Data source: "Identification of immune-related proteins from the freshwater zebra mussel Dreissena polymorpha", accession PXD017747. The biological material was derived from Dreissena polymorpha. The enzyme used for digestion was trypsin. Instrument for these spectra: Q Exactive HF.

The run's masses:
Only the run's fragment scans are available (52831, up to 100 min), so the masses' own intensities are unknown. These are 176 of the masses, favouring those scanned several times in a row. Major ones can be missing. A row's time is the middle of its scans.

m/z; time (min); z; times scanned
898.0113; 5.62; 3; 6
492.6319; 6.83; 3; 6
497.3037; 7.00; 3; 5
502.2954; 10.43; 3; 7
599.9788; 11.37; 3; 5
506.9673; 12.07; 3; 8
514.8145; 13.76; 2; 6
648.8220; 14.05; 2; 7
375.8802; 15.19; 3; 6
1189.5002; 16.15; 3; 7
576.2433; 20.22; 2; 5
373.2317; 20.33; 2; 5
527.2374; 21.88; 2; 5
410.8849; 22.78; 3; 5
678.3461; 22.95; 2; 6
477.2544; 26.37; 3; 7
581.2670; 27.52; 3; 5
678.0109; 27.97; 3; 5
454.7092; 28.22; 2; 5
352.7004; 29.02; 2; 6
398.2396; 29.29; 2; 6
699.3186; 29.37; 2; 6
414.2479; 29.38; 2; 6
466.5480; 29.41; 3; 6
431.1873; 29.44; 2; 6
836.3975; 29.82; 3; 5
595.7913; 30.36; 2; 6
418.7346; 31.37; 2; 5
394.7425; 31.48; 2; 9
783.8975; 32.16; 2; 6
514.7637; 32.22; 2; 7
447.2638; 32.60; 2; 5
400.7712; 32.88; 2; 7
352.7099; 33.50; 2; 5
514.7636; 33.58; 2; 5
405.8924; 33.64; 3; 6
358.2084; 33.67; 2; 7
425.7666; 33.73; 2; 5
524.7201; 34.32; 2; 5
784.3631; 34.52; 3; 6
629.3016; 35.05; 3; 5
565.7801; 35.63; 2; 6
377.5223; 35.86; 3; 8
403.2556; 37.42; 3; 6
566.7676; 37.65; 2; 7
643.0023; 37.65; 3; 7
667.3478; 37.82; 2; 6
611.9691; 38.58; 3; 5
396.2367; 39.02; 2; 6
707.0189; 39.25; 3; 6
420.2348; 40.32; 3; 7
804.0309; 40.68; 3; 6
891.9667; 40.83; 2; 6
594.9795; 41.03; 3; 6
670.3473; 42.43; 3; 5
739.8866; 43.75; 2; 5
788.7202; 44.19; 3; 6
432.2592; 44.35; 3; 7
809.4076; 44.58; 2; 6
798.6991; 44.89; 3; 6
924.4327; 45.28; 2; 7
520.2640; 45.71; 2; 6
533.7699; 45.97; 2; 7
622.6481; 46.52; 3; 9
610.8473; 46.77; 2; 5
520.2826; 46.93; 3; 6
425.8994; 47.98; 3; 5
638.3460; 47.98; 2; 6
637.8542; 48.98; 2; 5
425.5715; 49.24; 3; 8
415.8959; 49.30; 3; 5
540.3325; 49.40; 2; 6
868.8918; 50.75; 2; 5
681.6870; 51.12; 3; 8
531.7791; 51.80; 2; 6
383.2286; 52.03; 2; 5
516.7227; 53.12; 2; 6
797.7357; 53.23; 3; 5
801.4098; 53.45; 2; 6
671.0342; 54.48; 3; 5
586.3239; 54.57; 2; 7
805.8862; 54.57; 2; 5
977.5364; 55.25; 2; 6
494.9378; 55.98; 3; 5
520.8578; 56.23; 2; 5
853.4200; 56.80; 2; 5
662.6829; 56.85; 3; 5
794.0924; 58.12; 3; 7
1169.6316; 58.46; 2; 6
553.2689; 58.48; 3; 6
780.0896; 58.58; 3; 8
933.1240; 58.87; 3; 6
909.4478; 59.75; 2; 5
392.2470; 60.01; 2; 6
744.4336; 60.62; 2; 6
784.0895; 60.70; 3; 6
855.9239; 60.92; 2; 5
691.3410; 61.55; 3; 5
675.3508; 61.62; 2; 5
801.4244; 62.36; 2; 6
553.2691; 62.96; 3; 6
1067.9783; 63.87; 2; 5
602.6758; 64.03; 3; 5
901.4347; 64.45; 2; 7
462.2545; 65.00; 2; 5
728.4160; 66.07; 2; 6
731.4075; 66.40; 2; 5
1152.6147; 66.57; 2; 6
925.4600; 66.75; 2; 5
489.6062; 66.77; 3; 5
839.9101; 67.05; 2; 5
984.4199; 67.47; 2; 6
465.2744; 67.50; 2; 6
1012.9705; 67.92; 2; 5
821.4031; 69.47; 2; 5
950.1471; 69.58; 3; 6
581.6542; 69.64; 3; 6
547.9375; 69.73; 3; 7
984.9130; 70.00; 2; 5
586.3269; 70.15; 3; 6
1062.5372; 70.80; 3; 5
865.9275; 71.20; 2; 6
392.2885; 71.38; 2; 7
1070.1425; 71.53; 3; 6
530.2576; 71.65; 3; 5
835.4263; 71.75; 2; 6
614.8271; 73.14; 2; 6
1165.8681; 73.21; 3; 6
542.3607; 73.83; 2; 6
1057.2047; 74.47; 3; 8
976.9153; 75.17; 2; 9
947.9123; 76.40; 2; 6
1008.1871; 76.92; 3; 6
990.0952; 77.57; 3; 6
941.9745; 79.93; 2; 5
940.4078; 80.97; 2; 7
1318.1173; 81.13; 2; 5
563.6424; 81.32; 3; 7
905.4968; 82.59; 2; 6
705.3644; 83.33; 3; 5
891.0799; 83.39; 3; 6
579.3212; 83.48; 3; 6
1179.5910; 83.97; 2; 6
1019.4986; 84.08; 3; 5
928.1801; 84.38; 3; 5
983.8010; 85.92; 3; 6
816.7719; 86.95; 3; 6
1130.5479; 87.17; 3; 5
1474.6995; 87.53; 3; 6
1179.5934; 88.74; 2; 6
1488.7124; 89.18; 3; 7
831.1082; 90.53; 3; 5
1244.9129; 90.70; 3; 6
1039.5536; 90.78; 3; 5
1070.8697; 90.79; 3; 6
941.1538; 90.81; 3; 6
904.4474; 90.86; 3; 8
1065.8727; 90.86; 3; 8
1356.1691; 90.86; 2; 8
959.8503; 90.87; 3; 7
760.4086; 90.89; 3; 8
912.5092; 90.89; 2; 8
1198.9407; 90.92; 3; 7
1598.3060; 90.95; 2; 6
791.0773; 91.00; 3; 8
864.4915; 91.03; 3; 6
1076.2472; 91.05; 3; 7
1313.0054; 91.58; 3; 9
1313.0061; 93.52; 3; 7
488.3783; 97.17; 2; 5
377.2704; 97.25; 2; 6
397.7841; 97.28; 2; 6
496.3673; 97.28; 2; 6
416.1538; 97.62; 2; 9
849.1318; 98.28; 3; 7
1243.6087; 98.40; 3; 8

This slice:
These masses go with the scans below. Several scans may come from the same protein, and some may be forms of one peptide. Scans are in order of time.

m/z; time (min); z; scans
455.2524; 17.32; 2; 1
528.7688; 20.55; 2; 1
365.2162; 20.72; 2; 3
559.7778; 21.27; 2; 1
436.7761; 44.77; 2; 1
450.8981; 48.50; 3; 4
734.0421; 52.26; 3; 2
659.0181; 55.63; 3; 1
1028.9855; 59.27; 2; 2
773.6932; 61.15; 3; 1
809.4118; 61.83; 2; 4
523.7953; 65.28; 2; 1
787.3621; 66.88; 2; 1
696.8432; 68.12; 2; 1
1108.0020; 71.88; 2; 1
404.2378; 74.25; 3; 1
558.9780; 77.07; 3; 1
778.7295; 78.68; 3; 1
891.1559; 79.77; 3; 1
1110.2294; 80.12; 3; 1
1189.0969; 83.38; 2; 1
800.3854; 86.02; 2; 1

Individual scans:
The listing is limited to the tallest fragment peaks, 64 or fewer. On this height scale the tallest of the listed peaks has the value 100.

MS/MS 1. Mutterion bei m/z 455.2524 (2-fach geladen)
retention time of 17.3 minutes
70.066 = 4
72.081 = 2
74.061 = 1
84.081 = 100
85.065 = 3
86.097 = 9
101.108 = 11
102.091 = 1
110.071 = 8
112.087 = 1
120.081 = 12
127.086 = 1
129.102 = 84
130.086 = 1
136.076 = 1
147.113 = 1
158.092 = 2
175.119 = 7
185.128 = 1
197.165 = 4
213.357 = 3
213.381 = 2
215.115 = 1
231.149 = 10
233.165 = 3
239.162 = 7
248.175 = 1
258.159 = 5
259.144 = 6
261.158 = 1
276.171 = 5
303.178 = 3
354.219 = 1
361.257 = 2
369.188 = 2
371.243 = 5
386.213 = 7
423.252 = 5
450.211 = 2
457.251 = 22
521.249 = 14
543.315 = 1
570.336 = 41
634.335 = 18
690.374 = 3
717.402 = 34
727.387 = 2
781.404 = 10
Assignments: 84.081 imm K-NH3, 86.097 imm L/I, 101.108 a1, 112.087 imm R-NH3, 120.081 imm F, 158.092 y1-NH3, 175.119 y1, 215.115 y2-NH3, 248.175 a2, 258.159 b2-H2O, 259.144 b2-NH3, 276.171 b2, 303.178 y3, 361.257 a3, 371.243 b3-H2O, 386.213 y4-CH4SO, 423.252 p-CH4SO^2, 450.211 y4, 457.251 y5-CH4SO, 521.249 y5, 570.336 y6-CH4SO, 634.335 y6, 717.402 y7-CH4SO, 781.404 y7
Candidate: KFIAM[Oxidation]AGR
Assignment confidence: 99%
Close rivals: none close
Source protein: CAP N-terminal domain-containing protein (DPMN_070863, A0A9D3Z251)

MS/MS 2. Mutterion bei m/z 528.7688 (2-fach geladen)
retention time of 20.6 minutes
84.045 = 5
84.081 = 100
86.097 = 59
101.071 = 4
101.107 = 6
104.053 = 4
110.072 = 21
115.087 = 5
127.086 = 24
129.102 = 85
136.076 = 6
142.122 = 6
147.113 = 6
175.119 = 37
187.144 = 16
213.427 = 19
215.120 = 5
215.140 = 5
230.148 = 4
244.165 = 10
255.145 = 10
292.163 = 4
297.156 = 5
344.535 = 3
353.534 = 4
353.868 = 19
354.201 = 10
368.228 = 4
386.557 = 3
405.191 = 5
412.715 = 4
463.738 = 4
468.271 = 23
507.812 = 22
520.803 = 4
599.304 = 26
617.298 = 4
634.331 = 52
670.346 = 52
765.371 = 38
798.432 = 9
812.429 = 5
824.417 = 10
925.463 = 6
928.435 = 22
Assignments: 84.045 imm Q-NH3, 84.081 imm K-NH3, 101.071 imm Q, 101.107 a1, 104.053 imm M, 136.076 imm Y, 175.119 y1, 292.163 b2, 297.156 PAQ internal, 405.191 b3-H2O, 634.331 y5, 765.371 y6, 928.435 y7
Candidate: KYMPAQYR
Assignment confidence: 80%
Close rivals: none close
Source protein: serine--tRNA ligase (DPMN_004336, A0A9D4MSH3), if the peptide is right

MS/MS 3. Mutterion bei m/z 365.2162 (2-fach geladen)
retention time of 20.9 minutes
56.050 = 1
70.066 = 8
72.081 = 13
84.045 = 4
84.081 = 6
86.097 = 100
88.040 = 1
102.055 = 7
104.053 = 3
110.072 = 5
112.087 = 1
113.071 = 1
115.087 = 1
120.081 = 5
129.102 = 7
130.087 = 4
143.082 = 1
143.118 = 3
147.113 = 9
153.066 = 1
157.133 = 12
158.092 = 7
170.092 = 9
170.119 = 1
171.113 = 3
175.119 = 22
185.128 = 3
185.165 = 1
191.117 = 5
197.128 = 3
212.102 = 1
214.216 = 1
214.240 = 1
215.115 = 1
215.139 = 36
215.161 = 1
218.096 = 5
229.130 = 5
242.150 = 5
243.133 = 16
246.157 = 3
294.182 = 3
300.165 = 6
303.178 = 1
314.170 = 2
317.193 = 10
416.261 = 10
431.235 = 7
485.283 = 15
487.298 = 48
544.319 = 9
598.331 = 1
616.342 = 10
Assignments: 72.081 imm V, 84.045 imm E-H2O, 86.097 imm L/I, 102.055 imm E, 112.087 imm R-NH3, 115.087 AA-CO internal, 143.082 AA internal, 143.118 AV-CO internal, 158.092 y1-NH3, 171.113 AV internal, 175.119 y1, 215.139 a2, 229.130 y2-NH3, 242.150 AVA internal, 243.133 b2, 246.157 y2, 300.165 y3-NH3, 314.170 b3, 317.193 y3, 416.261 y4, 487.298 y5, 598.331 y6-H2O, 616.342 y6
Candidate: LEAVAAR
Assignment confidence: 99%
Close rivals: none close
Source protein: CAP N-terminal domain-containing protein (DPMN_070863, A0A9D3Z251)

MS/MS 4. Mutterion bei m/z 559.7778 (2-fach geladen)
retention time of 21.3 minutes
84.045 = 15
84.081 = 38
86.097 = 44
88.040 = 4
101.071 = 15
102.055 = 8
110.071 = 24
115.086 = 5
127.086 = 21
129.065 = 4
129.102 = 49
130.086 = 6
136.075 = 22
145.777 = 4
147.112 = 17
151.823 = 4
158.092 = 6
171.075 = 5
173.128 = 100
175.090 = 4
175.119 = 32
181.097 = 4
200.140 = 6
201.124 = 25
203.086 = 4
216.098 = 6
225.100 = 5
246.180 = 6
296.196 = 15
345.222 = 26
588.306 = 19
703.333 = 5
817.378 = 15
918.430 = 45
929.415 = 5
Assignments: 84.045 imm Q-NH3, 86.097 imm L/I, 88.040 imm D, 101.071 imm Q, 158.092 y1-NH3, 173.128 a2, 175.119 y1, 201.124 b2, 216.098 TN internal, 345.222 y3, 588.306 y5, 703.333 y6, 817.378 y7, 918.430 y8
Candidate: TVTNDQDGLR
Assignment confidence: 99%
Close rivals: none close
Source protein: dynamin GTPase (DPMN_129949, A0A9D4H239)

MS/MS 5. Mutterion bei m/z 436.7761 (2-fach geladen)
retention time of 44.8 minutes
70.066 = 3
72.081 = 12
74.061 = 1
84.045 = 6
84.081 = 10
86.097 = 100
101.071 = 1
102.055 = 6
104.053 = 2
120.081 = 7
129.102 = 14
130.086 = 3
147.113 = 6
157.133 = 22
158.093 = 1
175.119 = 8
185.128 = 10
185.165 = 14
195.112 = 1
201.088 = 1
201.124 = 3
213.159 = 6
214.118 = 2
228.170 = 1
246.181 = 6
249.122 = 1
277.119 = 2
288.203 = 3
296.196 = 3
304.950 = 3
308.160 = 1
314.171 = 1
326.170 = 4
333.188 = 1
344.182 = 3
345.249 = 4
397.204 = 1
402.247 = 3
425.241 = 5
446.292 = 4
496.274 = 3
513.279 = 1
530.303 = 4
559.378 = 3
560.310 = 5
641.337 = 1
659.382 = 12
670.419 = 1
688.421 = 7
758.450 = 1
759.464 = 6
Assignments: 72.081 imm V, 74.061 imm T, 84.045 imm E-H2O, 84.081 imm K-NH3, 86.097 imm L/I, 102.055 imm E, 129.102 y1-H2O, 130.086 y1-NH3, 147.113 y1, 157.133 a2, 185.128 b2, 201.088 AE internal, 201.124 TV internal, 228.170 y2-H2O, 246.181 y2, 314.171 b3, 326.170 ELT-H2O internal, 344.182 ELT internal, 345.249 y3, 446.292 y4, 559.378 y5, 670.419 y6-H2O, 688.421 y6, 759.464 y7
Candidate: LAELTVVK
Assignment confidence: 99%
Close rivals: none close
Source protein: serine--tRNA ligase (DPMN_004336, A0A9D4MSH3)
Looks chimeric with: IVVNLTGR (2+), giving 175.119 y1, 213.159 b2, 333.188 y3, 560.310 y5, 659.382 y6, 758.450 y7

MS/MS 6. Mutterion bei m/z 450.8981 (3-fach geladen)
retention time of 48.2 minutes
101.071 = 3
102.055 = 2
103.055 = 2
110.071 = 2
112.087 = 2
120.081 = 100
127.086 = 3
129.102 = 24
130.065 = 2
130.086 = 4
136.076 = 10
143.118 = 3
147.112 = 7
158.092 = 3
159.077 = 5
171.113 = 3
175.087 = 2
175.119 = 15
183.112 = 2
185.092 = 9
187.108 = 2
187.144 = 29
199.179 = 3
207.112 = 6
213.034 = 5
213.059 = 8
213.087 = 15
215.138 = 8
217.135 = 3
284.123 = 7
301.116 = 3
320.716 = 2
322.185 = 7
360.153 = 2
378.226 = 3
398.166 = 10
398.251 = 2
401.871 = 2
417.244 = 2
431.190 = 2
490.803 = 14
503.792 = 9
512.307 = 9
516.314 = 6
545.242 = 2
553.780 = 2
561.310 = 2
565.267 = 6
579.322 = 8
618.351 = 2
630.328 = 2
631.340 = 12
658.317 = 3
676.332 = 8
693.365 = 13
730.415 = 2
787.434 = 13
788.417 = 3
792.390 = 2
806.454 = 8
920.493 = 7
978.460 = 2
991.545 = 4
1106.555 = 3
Assignments: 102.055 imm E, 112.087 imm R-NH3, 120.081 imm F, 129.102 y1-H2O, 130.086 y1-NH3, 147.112 y1, 217.135 a2, 284.123 PDA internal, 301.116 DAN internal, 360.153 b3, 398.166 PDAN internal, 401.871 y10^3, 431.190 b4, 545.242 b5, 553.780 y9^2, 561.310 y4-H2O, 579.322 y4, 658.317 b6, 676.332 y5-NH3, 693.365 y5, 806.454 y6, 920.493 y7, 1106.555 y9
Candidate: FPDANLNEFRK
Assignment confidence: 99%
Close rivals: none close
Source protein: Chloride intracellular channel (DPMN_043868, A0A9D4D3I0)

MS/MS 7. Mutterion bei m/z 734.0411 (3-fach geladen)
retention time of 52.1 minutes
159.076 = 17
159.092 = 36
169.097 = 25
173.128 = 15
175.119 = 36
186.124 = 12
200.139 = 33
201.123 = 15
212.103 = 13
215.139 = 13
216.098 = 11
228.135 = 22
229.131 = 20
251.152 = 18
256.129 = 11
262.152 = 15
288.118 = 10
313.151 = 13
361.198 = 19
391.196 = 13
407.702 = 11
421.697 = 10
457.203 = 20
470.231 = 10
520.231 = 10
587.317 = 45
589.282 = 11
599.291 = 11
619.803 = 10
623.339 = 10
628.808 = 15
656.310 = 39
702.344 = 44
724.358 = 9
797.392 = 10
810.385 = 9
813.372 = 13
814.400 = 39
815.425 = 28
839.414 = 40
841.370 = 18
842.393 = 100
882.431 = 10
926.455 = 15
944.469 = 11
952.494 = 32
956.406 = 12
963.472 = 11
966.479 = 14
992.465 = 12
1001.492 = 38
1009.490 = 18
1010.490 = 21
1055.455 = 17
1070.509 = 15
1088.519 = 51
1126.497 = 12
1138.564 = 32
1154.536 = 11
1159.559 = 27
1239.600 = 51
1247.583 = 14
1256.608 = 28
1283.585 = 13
Assignments: 159.092 imm W, 175.119 y1, 361.198 y2, 391.196 b3, 589.282 y4, 841.370 y6, 956.406 y7, 1055.455 y8, 1154.536 y9
Candidate: FKDVTLVDKVVDHDNNWR
Assignment confidence: 90%
Close rivals: none close
Source protein: serine--tRNA ligase (DPMN_004336, A0A9D4MSH3)

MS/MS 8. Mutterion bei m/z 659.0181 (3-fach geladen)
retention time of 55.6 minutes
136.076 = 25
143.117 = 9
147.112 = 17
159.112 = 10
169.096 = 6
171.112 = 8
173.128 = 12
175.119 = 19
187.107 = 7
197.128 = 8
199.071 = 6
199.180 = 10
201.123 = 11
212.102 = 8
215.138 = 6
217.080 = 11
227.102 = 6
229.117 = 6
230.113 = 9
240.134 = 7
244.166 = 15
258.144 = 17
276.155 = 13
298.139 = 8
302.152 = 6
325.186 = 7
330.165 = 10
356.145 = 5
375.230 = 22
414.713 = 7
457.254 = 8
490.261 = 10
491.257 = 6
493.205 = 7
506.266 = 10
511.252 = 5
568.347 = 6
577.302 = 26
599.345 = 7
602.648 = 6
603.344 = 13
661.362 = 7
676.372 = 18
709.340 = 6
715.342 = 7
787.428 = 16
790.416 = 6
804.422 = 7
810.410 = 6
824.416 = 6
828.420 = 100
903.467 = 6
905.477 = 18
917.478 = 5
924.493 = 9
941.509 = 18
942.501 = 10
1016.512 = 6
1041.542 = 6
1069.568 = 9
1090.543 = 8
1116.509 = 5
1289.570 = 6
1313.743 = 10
Assignments: 143.117 LG-CO internal, 147.112 y1, 171.112 LG internal, 173.128 a2, 201.123 b2, 212.102 QT-H2O internal, 229.117 DL internal, 230.113 QT internal, 258.144 y2-H2O, 276.155 y2, 302.152 VAM internal, 375.230 y3, 414.713 b8^2, 506.266 y4, 577.302 y5, 599.345 b5, 676.372 y6, 804.422 y7, 810.410 b8-H2O, 828.420 b8, 905.477 y8, 924.493 b9-NH3, 941.509 b9, 1016.512 y9-NH3, 1069.568 b10
Candidate: LSRELGGDLQTQVAMVEK picked at isotope +1
Assignment confidence: 99%
Close rivals: none close
Source protein: CAP N-terminal domain-containing protein (DPMN_070863, A0A9D3Z251)

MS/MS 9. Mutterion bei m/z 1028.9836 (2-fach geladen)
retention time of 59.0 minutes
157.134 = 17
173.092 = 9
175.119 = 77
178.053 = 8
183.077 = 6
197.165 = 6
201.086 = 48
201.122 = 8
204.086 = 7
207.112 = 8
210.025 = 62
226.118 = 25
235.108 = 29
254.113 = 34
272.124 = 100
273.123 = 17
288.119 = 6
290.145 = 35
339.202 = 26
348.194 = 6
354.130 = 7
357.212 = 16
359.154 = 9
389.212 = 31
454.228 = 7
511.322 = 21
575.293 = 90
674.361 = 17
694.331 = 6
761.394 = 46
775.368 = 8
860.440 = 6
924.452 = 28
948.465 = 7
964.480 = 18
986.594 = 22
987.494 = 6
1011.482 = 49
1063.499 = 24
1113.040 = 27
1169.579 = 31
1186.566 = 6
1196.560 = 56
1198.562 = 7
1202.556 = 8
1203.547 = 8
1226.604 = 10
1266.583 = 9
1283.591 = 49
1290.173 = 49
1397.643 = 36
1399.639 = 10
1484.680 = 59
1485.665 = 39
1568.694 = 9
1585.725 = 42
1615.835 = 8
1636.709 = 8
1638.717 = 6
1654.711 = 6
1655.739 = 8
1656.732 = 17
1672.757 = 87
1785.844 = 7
Assignments: 173.092 a2, 175.119 y1, 183.077 b2-H2O, 201.086 b2, 201.122 IS internal, 254.113 b3-H2O, 272.124 b3, 273.123 y2-NH3, 290.145 y2, 389.212 y3, 454.228 b5-H2O, 575.293 y4, 674.361 y5, 761.394 y6, 924.452 y7, 1011.482 y8, 1196.560 y10, 1266.583 y11-NH3, 1283.591 y11, 1397.643 y12, 1484.680 y13, 1568.694 y14-NH3, 1585.725 y14, 1655.739 y15-NH3, 1672.757 y15, 1785.844 y16
Candidate: EAAISTSNSGQSYSVWVDR
Assignment confidence: 75%
Close rivals: none close

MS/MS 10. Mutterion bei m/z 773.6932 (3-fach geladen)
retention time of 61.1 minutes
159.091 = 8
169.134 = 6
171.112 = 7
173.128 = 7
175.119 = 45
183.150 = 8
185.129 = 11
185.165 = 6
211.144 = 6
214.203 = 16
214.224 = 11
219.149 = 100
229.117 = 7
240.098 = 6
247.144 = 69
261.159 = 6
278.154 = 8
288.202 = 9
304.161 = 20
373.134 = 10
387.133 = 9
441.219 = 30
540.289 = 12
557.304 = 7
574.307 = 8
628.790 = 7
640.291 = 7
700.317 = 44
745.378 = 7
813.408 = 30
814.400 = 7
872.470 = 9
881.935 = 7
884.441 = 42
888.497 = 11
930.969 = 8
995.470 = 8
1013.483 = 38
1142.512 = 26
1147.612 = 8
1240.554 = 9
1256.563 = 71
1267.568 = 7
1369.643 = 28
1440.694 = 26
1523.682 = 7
Assignments: 175.119 y1, 185.129 AL internal, 219.149 a2, 229.117 ID internal, 247.144 b2, 261.159 FI internal, 304.161 y2, 373.134 DEQ internal, 441.219 y3, 540.289 y4, 628.790 y10^2, 700.317 y5, 813.408 y6, 884.441 y7, 995.470 y8-H2O, 1013.483 y8, 1142.512 y9, 1256.563 y10, 1369.643 y11, 1440.694 y12
Candidate: VFIDEQM[Oxidation]ALNEEALC[Carbamidomethyl]VHER
Assignment confidence: 99%
Close rivals: none close
Source protein: serine--tRNA ligase (DPMN_004336, A0A9D4MSH3)

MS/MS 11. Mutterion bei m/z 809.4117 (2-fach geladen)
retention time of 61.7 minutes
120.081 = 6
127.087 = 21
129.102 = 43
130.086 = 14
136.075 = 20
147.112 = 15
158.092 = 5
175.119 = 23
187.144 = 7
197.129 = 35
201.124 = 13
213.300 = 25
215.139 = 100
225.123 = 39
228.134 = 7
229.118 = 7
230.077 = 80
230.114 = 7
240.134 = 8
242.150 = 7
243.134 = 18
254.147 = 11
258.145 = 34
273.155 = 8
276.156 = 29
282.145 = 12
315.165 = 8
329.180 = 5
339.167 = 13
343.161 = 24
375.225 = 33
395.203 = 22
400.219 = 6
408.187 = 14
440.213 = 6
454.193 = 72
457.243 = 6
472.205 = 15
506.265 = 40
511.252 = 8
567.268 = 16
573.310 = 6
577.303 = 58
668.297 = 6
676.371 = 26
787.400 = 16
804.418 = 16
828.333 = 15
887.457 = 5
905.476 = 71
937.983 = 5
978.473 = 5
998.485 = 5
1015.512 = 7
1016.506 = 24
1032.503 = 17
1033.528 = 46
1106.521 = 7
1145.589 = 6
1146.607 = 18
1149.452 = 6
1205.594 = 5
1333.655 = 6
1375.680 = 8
Assignments: 129.102 y1-H2O, 130.086 y1-NH3, 147.112 y1, 201.124 DL-CO internal, 215.139 a2, 225.123 b2-H2O, 228.134 QV internal, 229.118 DL internal, 230.077 GGD internal, 230.114 QT internal, 242.150 LQ internal, 243.134 b2, 258.145 y2-H2O, 276.156 y2, 282.145 b3-H2O, 329.180 TQV internal, 339.167 b4-H2O, 343.161 LGGD internal, 375.225 y3, 400.219 TQVA internal, 454.193 b5-H2O, 457.243 QTQV internal, 472.205 b5, 506.265 y4, 567.268 b6-H2O, 577.303 y5, 676.371 y6, 787.400 y7-NH3, 804.418 y7, 887.457 y8-H2O, 905.476 y8, 1015.512 y9-H2O, 1016.506 y9-NH3, 1033.528 y9, 1146.607 y10, 1375.680 y13
Candidate: ELGGDLQTQVAMVEK
Assignment confidence: 99%
Close rivals: none close
Source protein: CAP N-terminal domain-containing protein (DPMN_070863, A0A9D3Z251)

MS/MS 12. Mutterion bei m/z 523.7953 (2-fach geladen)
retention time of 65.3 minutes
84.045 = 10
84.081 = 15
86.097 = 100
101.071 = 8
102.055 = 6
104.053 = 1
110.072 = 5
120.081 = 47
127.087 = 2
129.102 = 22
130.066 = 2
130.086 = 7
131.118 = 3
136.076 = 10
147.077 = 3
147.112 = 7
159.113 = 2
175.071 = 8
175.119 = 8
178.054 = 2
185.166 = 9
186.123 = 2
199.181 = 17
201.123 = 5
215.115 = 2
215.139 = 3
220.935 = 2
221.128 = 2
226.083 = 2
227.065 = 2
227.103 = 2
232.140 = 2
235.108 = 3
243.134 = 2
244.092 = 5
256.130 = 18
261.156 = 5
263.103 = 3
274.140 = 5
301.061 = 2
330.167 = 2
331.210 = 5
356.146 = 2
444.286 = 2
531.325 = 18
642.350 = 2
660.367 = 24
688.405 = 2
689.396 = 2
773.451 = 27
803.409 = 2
Assignments: 84.045 imm E-H2O, 86.097 imm L/I, 102.055 imm E, 147.077 a2, 175.071 b2, 175.119 y1, 201.123 SL internal, 215.115 y2-NH3, 215.139 LE-CO internal, 232.140 y2, 243.134 LE internal, 256.130 b3-H2O, 274.140 b3, 330.167 LES internal, 331.210 y3, 531.325 y5, 642.350 y6-H2O, 660.367 y6, 773.451 y7
Candidate: SSVLESLVGR
Assignment confidence: 99%
Close rivals: none close
Source protein: dynamin GTPase (DPMN_129949, A0A9D4H239)

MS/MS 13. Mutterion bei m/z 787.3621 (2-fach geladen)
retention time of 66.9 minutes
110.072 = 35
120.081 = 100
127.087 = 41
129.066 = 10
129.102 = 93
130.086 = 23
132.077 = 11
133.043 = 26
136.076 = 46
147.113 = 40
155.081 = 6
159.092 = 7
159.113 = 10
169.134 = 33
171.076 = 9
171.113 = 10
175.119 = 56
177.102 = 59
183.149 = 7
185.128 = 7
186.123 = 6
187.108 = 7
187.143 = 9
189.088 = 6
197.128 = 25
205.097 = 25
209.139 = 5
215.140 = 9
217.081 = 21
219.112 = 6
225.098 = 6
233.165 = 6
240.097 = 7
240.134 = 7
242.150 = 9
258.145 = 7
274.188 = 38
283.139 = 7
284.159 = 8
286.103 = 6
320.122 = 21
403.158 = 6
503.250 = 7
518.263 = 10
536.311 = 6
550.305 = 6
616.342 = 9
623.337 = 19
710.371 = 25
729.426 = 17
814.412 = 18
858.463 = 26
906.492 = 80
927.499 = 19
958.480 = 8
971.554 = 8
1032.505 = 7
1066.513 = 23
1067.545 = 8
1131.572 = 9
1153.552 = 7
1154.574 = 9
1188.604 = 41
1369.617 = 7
Assignments: 120.081 imm F, 129.102 y1-H2O, 130.086 y1-NH3, 133.043 imm C(cam), 147.113 y1, 177.102 a2, 205.097 b2, 258.145 y2-H2O, 284.159 PVS internal, 320.122 b3, 403.158 b4-H2O, 518.263 PVSSF internal, 536.311 y4, 623.337 y5, 710.371 y6, 906.492 y8, 1066.513 y9, 1153.552 y10, 1369.617 y12
Candidate: GFDTSC[Carbamidomethyl]PVSSFIEK
Assignment confidence: 99%
Close rivals: none close
Source protein: Oxaloacetate tautomerase FAHD1, mitochondrial (DPMN_168173, A0A9D4IWZ7)

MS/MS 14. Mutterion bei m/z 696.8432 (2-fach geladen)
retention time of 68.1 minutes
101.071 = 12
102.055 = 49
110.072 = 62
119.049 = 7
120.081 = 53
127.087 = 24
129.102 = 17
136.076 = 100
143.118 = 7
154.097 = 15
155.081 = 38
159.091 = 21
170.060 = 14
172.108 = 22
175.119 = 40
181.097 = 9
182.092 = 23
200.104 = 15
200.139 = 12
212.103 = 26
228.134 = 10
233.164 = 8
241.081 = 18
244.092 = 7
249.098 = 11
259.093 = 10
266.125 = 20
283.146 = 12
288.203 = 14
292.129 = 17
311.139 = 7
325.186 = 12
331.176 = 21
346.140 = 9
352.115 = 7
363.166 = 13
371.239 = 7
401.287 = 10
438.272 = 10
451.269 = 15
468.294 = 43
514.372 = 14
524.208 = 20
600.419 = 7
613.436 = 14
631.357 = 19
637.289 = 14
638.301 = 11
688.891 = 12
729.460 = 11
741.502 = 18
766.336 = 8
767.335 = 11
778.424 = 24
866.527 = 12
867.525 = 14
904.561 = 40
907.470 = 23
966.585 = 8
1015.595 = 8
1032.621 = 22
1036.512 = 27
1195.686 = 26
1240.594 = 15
Assignments: none made
Candidate: no reliable match

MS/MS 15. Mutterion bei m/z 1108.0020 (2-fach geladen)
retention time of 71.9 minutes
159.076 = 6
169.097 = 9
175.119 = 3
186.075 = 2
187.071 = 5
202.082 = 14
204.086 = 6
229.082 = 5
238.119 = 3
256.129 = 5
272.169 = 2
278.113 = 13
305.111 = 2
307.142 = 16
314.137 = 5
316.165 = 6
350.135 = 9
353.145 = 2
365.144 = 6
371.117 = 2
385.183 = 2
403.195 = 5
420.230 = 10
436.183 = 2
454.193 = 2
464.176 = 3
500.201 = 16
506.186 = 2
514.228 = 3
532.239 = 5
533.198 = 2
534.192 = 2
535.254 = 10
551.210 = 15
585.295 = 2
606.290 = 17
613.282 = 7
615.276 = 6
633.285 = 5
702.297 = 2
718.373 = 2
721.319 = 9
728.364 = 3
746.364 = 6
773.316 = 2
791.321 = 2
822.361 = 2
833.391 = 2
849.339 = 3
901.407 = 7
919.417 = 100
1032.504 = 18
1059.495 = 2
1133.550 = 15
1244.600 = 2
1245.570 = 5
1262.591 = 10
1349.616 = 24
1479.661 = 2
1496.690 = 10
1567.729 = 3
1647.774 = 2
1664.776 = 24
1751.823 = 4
Assignments: 159.076 a2, 169.097 PA internal, 187.071 b2, 202.082 NS internal, 238.119 SPA-H2O internal, 256.129 SPA internal, 278.113 YN internal, 307.142 y2, 314.137 PTD internal, 316.165 PAF internal, 350.135 b3, 365.144 YNS internal, 403.195 y3-NH3, 420.230 y3, 436.183 a4, 464.176 b4, 500.201 PTDAD internal, 532.239 PAFSE internal, 533.198 b5-H2O, 535.254 y4, 551.210 b5, 606.290 y5, 613.282 PTDADL internal, 633.285 PAFSET internal, 721.319 y6, 822.361 y7, 849.339 b8-NH3, 901.407 y8-H2O, 919.417 y8, 1032.504 y9, 1133.550 y10, 1245.570 y11-NH3, 1262.591 y11, 1349.616 y12, 1479.661 y13-NH3, 1496.690 y13, 1567.729 y14, 1647.774 y15-NH3, 1664.776 y15, 1751.823 y16
Candidate: DAYNSPAFSETLPTDADLC[Carbamidomethyl]K
Assignment confidence: 99%
Close rivals: none close
Source protein: Chloride intracellular channel (DPMN_043868, A0A9D4D3I0)

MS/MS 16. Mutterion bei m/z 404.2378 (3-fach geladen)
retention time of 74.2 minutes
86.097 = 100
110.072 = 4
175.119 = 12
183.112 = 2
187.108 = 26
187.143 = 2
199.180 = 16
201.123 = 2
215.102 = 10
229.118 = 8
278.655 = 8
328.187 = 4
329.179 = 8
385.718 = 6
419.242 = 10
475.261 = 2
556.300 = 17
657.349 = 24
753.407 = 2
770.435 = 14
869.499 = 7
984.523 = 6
Assignments: 86.097 imm L/I, 110.072 imm H, 175.119 y1, 187.108 DV-CO internal, 199.180 a2, 201.123 LD-CO internal, 215.102 DV internal, 229.118 LD internal, 278.655 y4^2, 328.187 LDV internal, 329.179 y5^2, 385.718 y6^2, 419.242 y3, 556.300 y4, 657.349 y5, 753.407 y6-NH3, 770.435 y6, 869.499 y7, 984.523 y8
Candidate: ILDVLTHMLR
Assignment confidence: 99%
Close rivals: none close
Source protein: dynamin GTPase (DPMN_129949, A0A9D4H239)

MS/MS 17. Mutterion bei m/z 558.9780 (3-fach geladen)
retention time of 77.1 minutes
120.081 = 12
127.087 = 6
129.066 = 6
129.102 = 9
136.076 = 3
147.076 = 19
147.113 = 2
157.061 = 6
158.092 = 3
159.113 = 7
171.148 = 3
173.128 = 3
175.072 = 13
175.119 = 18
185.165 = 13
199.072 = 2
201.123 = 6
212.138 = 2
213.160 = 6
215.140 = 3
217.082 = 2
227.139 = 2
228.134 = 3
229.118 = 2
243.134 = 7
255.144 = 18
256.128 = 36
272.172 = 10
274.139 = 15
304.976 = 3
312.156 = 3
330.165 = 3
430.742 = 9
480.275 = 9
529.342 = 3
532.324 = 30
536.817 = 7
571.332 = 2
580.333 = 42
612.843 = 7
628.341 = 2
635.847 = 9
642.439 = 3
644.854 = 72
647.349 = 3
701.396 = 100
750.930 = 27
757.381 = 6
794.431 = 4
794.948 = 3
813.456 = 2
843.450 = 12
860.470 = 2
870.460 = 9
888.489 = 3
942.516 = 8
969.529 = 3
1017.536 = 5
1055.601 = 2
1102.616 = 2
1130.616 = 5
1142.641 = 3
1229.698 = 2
Relative to scan 12, this peptide measures about 628.34 Da heavier. Shared peaks include scan 12's b2, b3 and y1. Shifted by that mass: that scan's y2 to 860.470 (y7 here).
Assignments: 120.081 imm F, 147.076 a2, 157.061 b2-H2O, 158.092 y1-NH3, 173.128 SL-CO internal, 175.072 b2, 175.119 y1, 185.165 VL-CO internal, 199.072 ES-H2O internal, 201.123 SL internal, 213.160 VL internal, 215.140 LE-CO internal, 217.082 ES internal, 243.134 LE internal, 255.144 y2-NH3, 256.128 b3-H2O, 272.172 y2, 274.139 b3, 312.156 LES-H2O internal, 330.165 LES internal, 430.742 y7^2, 480.275 y8^2, 532.324 y4, 536.817 y9^2, 571.332 y10-H2O^2, 580.333 y10^2, 635.847 y11-H2O^2, 644.854 y11^2, 647.349 y5, 701.396 y12^2, 750.930 y13^2, 843.450 y7-NH3, 860.470 y7, 942.516 y8-NH3, 1055.601 y9-NH3, 1142.641 y10-NH3
Candidate: SSVLESLVGRDFLPR
Assignment confidence: 99%
Close rivals: none close
Source protein: dynamin GTPase (DPMN_129949, A0A9D4H239)

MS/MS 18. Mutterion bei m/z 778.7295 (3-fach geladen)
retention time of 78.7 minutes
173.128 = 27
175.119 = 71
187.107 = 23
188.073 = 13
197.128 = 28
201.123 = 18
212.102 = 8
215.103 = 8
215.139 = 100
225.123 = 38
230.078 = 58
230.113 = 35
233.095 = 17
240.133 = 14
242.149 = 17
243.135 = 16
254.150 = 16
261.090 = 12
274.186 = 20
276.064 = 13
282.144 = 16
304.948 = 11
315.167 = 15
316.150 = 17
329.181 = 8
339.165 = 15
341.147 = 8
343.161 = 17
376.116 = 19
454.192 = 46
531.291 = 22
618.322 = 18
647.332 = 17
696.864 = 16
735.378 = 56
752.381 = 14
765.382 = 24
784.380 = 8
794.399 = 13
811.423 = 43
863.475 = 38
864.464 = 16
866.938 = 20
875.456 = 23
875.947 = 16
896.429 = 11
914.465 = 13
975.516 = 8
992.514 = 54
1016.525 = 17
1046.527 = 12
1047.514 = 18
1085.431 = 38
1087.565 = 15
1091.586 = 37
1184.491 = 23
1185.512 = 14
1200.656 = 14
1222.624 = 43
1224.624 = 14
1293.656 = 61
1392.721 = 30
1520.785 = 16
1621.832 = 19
Compared with scan 11, the neutral mass is about 716.36 Da heavier. Recurring here: that scan's b2. Moved by the same mass: scan 11's y1 to 863.475 (y7 here), y2 to 992.514 (y8 here), y3 to 1091.586 (y9 here), y4 to 1222.624 (y10 here), y5 to 1293.656 (y11 here).
Assignments: 175.119 y1, 212.102 QT-H2O internal, 215.139 a2, 225.123 b2-H2O, 230.078 GGD internal, 230.113 QT internal, 242.149 LQ internal, 243.135 b2, 274.186 y2, 282.144 b3-H2O, 315.167 EKG internal, 329.181 TQV internal, 339.165 b4-H2O, 343.161 LGGD internal, 454.192 b5-H2O, 531.291 y4, 647.332 y11^2, 696.864 y12^2, 735.378 y6, 752.381 y13-NH3^2, 811.423 y14^2, 863.475 y7, 866.938 y15-NH3^2, 875.456 y15^2, 992.514 y8, 1046.527 y19^2, 1091.586 y9, 1222.624 y10, 1293.656 y11, 1392.721 y12, 1520.785 y13, 1621.832 y14
Candidate: ELGGDLQTQVAMVEKGFQEVR
Assignment confidence: 99%
Close rivals: none close
Source protein: CAP N-terminal domain-containing protein (DPMN_070863, A0A9D3Z251)

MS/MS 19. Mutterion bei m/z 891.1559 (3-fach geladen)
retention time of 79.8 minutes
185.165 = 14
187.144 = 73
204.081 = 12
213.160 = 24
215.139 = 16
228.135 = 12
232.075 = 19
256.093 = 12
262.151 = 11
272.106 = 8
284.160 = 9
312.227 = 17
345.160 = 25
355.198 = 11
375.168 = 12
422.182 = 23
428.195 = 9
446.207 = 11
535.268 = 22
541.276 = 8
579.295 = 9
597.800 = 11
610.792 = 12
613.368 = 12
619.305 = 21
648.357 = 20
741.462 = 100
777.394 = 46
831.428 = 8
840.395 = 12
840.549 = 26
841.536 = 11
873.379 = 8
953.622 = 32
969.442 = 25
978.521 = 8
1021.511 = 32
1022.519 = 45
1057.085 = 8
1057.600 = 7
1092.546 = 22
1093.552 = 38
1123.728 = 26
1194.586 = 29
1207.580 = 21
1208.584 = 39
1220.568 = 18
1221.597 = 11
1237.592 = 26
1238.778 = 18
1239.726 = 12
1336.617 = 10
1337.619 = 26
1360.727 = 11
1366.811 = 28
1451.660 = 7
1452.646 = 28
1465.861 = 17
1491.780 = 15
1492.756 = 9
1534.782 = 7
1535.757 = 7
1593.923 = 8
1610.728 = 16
Assignments: 187.144 a2, 215.139 b2, 345.160 IC[Carbamidomethyl]A internal, 375.168 b3, 428.195 b4-H2O, 446.207 b4, 541.276 b5-H2O, 741.462 y6, 953.622 y8, 1057.085 y18^2, 1123.728 y10, 1366.811 y12, 1465.861 y13, 1593.923 y14
Candidate: TIC[Carbamidomethyl]AILENYQVQDGIIVPEVLRK
Assignment confidence: 90%
Close rivals: none close
Source protein: serine--tRNA ligase (DPMN_004336, A0A9D4MSH3)
Looks chimeric with: GIGTDEDAMIEILC[Carbamidomethyl]SR (2+), giving 228.135 b3, 262.151 y2, 422.182 y3, 535.268 y4, 777.394 y6, 1021.511 y8, 1207.580 y10, 1336.617 y11

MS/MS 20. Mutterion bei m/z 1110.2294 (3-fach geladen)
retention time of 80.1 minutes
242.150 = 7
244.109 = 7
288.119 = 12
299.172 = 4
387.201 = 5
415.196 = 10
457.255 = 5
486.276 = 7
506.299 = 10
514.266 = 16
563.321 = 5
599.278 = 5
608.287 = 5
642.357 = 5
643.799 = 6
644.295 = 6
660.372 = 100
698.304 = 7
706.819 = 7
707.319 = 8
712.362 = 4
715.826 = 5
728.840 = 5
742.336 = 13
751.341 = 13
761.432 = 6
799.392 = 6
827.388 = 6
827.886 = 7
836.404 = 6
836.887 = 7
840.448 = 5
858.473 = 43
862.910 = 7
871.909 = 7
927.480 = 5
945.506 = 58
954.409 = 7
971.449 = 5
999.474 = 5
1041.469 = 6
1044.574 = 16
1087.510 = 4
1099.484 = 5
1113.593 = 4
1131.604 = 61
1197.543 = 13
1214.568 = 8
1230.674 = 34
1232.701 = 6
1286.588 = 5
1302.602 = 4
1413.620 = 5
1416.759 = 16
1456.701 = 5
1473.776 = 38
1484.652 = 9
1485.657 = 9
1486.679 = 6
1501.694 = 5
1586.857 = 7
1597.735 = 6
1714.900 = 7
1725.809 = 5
Assignments: 242.150 AIG internal, 244.109 GW internal, 288.119 SEA internal, 299.172 GALG internal, 415.196 PGPY internal, 506.299 y4, 514.266 PGPYV internal, 563.321 y5, 599.278 b11-NH3^2, 660.372 y6, 706.819 b13-H2O^2, 707.319 b13-NH3^2, 715.826 b13^2, 742.336 b14-H2O^2, 751.341 b14^2, 761.432 y7, 827.388 b16-H2O^2, 827.886 b16-NH3^2, 836.404 b16^2, 858.473 y8, 862.910 b17-H2O^2, 871.909 b17^2, 945.506 y9, 954.409 b8-NH3, 971.449 b8, 1044.574 y10, 1113.593 y11-H2O, 1131.604 y11, 1197.543 b11-NH3, 1214.568 b11, 1230.674 y12, 1413.620 b13-NH3, 1416.759 y13, 1473.776 y14, 1484.652 b14-NH3, 1485.657 b14-NH3 M+1, 1501.694 b14, 1586.857 y15, 1597.735 b15-NH3, 1714.900 y17, 1725.809 b17-NH3
Candidate: QSPM[Oxidation]FNHLSGVSEAIGALGWVSVSPTPGPYVK
Assignment confidence: 99%
Close rivals: none close
Source protein: CAP N-terminal domain-containing protein (DPMN_070863, A0A9D3Z251)

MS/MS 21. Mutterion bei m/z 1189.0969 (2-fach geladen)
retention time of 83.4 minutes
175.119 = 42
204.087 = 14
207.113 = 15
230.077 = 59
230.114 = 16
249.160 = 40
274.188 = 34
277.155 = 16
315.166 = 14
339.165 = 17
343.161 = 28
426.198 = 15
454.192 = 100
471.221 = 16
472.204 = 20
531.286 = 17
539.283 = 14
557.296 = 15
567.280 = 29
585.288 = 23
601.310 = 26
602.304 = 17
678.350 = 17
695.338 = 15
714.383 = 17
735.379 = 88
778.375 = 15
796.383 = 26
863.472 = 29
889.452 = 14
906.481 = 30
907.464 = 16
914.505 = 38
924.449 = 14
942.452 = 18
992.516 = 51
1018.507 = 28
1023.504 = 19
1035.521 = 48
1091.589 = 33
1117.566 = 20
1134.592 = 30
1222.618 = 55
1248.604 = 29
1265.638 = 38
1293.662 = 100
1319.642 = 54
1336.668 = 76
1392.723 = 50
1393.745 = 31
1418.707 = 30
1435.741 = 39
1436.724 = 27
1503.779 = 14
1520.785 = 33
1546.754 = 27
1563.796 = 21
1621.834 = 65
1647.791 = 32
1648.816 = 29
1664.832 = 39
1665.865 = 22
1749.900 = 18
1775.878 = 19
Compared with scan 18, the neutral mass is about 43.01 Da heavier. Recurring here: that scan's y1, y2, y4 and y6. Moved by the same mass: scan 18's y7 to 906.481, y8 to 1035.521, y9 to 1134.592, y10 to 1265.638, y11 to 1336.668.
Assignments: 175.119 y1, 230.077 GGD internal, 230.114 QT internal, 274.188 y2, 339.165 b4-H2O, 343.161 LGGD internal, 454.192 b5-H2O, 472.204 b5, 531.286 y4, 557.296 a6, 567.280 b6-H2O, 585.288 b6, 695.338 b7-H2O, 735.379 y6, 796.383 b8-H2O, 889.452 y7-NH3, 906.481 y7, 924.449 b9-H2O, 942.452 b9, 1023.504 b10-H2O, 1035.521 y8, 1117.566 y9-NH3, 1134.592 y9, 1248.604 y10-NH3, 1265.638 y10, 1319.642 y11-NH3, 1336.668 y11, 1418.707 y12-NH3, 1435.741 y12, 1563.796 y13, 1664.832 y14, 1775.878 y15-NH3
Candidate: ELGGDLQTQVAMVEK[Carbamyl]GFQEVR
Assignment confidence: 90%
Close rivals: none close
Source protein: CAP N-terminal domain-containing protein (DPMN_070863, A0A9D3Z251)

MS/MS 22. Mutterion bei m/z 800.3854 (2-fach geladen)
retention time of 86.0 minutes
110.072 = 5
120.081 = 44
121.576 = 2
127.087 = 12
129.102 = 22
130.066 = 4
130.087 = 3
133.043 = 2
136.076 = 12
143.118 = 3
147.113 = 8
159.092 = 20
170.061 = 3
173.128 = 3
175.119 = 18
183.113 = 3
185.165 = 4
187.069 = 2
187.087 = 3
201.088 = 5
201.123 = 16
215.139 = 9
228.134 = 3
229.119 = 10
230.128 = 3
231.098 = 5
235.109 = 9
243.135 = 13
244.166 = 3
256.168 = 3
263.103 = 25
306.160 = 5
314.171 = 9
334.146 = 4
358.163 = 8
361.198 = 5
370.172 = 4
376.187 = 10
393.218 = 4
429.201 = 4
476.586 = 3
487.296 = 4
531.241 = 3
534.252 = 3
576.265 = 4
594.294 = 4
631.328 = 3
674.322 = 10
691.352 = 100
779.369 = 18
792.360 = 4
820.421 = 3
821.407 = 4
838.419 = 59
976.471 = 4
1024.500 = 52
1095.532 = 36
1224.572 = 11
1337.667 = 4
Assignments: 120.081 imm F, 159.092 imm W, 175.119 y1, 201.088 EA internal, 201.123 DL-CO internal, 215.139 LE-CO internal, 229.119 DL internal, 235.109 a2, 243.135 LE internal, 263.103 b2, 314.171 LEA internal, 358.163 DLE internal, 370.172 PGSGA internal, 376.187 b3, 393.218 y3, 576.265 b5, 594.294 y6, 674.322 y7-NH3, 691.352 y7, 820.421 y8-H2O, 821.407 y8-NH3, 838.419 y8, 1024.500 y9, 1095.532 y10, 1224.572 y11, 1337.667 y12
Candidate: FDLEAWFPGSGAFR
Assignment confidence: 99%
Close rivals: none close
Source protein: serine--tRNA ligase (DPMN_004336, A0A9D4MSH3)

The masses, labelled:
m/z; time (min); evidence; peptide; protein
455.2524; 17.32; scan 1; KFIAM[Oxidation]AGR; CAP N-terminal domain-containing protein (A0A9D3Z251)
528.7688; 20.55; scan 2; KYMPAQYR (uncertain); serine--tRNA ligase (A0A9D4MSH3), if the peptide is right
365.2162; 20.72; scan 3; LEAVAAR; CAP N-terminal domain-containing protein (A0A9D3Z251)
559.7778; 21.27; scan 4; TVTNDQDGLR; dynamin GTPase (A0A9D4H239)
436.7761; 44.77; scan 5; LAELTVVK; serine--tRNA ligase (A0A9D4MSH3)
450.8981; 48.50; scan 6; FPDANLNEFRK; Chloride intracellular channel (A0A9D4D3I0)
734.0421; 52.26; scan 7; FKDVTLVDKVVDHDNNWR; serine--tRNA ligase (A0A9D4MSH3)
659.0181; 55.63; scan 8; LSRELGGDLQTQVAMVEK picked at isotope +1; CAP N-terminal domain-containing protein (A0A9D3Z251)
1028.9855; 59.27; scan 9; EAAISTSNSGQSYSVWVDR (uncertain); -
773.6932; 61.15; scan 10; VFIDEQM[Oxidation]ALNEEALC[Carbamidomethyl]VHER; serine--tRNA ligase (A0A9D4MSH3)
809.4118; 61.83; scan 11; ELGGDLQTQVAMVEK; CAP N-terminal domain-containing protein (A0A9D3Z251)
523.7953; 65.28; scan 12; SSVLESLVGR; dynamin GTPase (A0A9D4H239)
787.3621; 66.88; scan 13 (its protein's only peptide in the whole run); GFDTSC[Carbamidomethyl]PVSSFIEK; Oxaloacetate tautomerase FAHD1, mitochondrial (A0A9D4IWZ7) (rests on one peptide)
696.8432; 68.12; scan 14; unknown; -
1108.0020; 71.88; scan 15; DAYNSPAFSETLPTDADLC[Carbamidomethyl]K; Chloride intracellular channel (A0A9D4D3I0)
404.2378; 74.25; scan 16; ILDVLTHMLR; dynamin GTPase (A0A9D4H239)
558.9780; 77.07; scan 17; SSVLESLVGRDFLPR; dynamin GTPase (A0A9D4H239)
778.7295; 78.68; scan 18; ELGGDLQTQVAMVEKGFQEVR; CAP N-terminal domain-containing protein (A0A9D3Z251)
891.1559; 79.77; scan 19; TIC[Carbamidomethyl]AILENYQVQDGIIVPEVLRK; serine--tRNA ligase (A0A9D4MSH3)
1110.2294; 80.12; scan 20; QSPM[Oxidation]FNHLSGVSEAIGALGWVSVSPTPGPYVK; CAP N-terminal domain-containing protein (A0A9D3Z251)
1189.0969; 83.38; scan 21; ELGGDLQTQVAMVEK[Carbamyl]GFQEVR; CAP N-terminal domain-containing protein (A0A9D3Z251)
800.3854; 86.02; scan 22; FDLEAWFPGSGAFR; serine--tRNA ligase (A0A9D4MSH3)

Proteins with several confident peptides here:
- Scans 1, 3, 8, 11, 18, 20 and 21: 6 peptides of CAP N-terminal domain-containing protein (DPMN_070863, A0A9D3Z251). These scans cover residues 171-177, 227-258 and 290-321 of its 519 residues.
- Scans 4, 12, 16 and 17: 4 peptides of dynamin GTPase (DPMN_129949, A0A9D4H239). These scans cover residues 39-53, 463-472 and 509-518 of its 713 residues.
- Scans 5, 7, 10, 19 and 22: 5 peptides of serine--tRNA ligase (DPMN_004336, A0A9D4MSH3). These scans cover residues 27-44, 96-103, 109-127, 377-390 and 435-457 of its 515 residues. Scan 2 may belong here too.
- Scans 6 and 15: 2 peptides of Chloride intracellular channel (DPMN_043868, A0A9D4D3I0). These scans cover residues 223-242 and 248-258 of its 303 residues.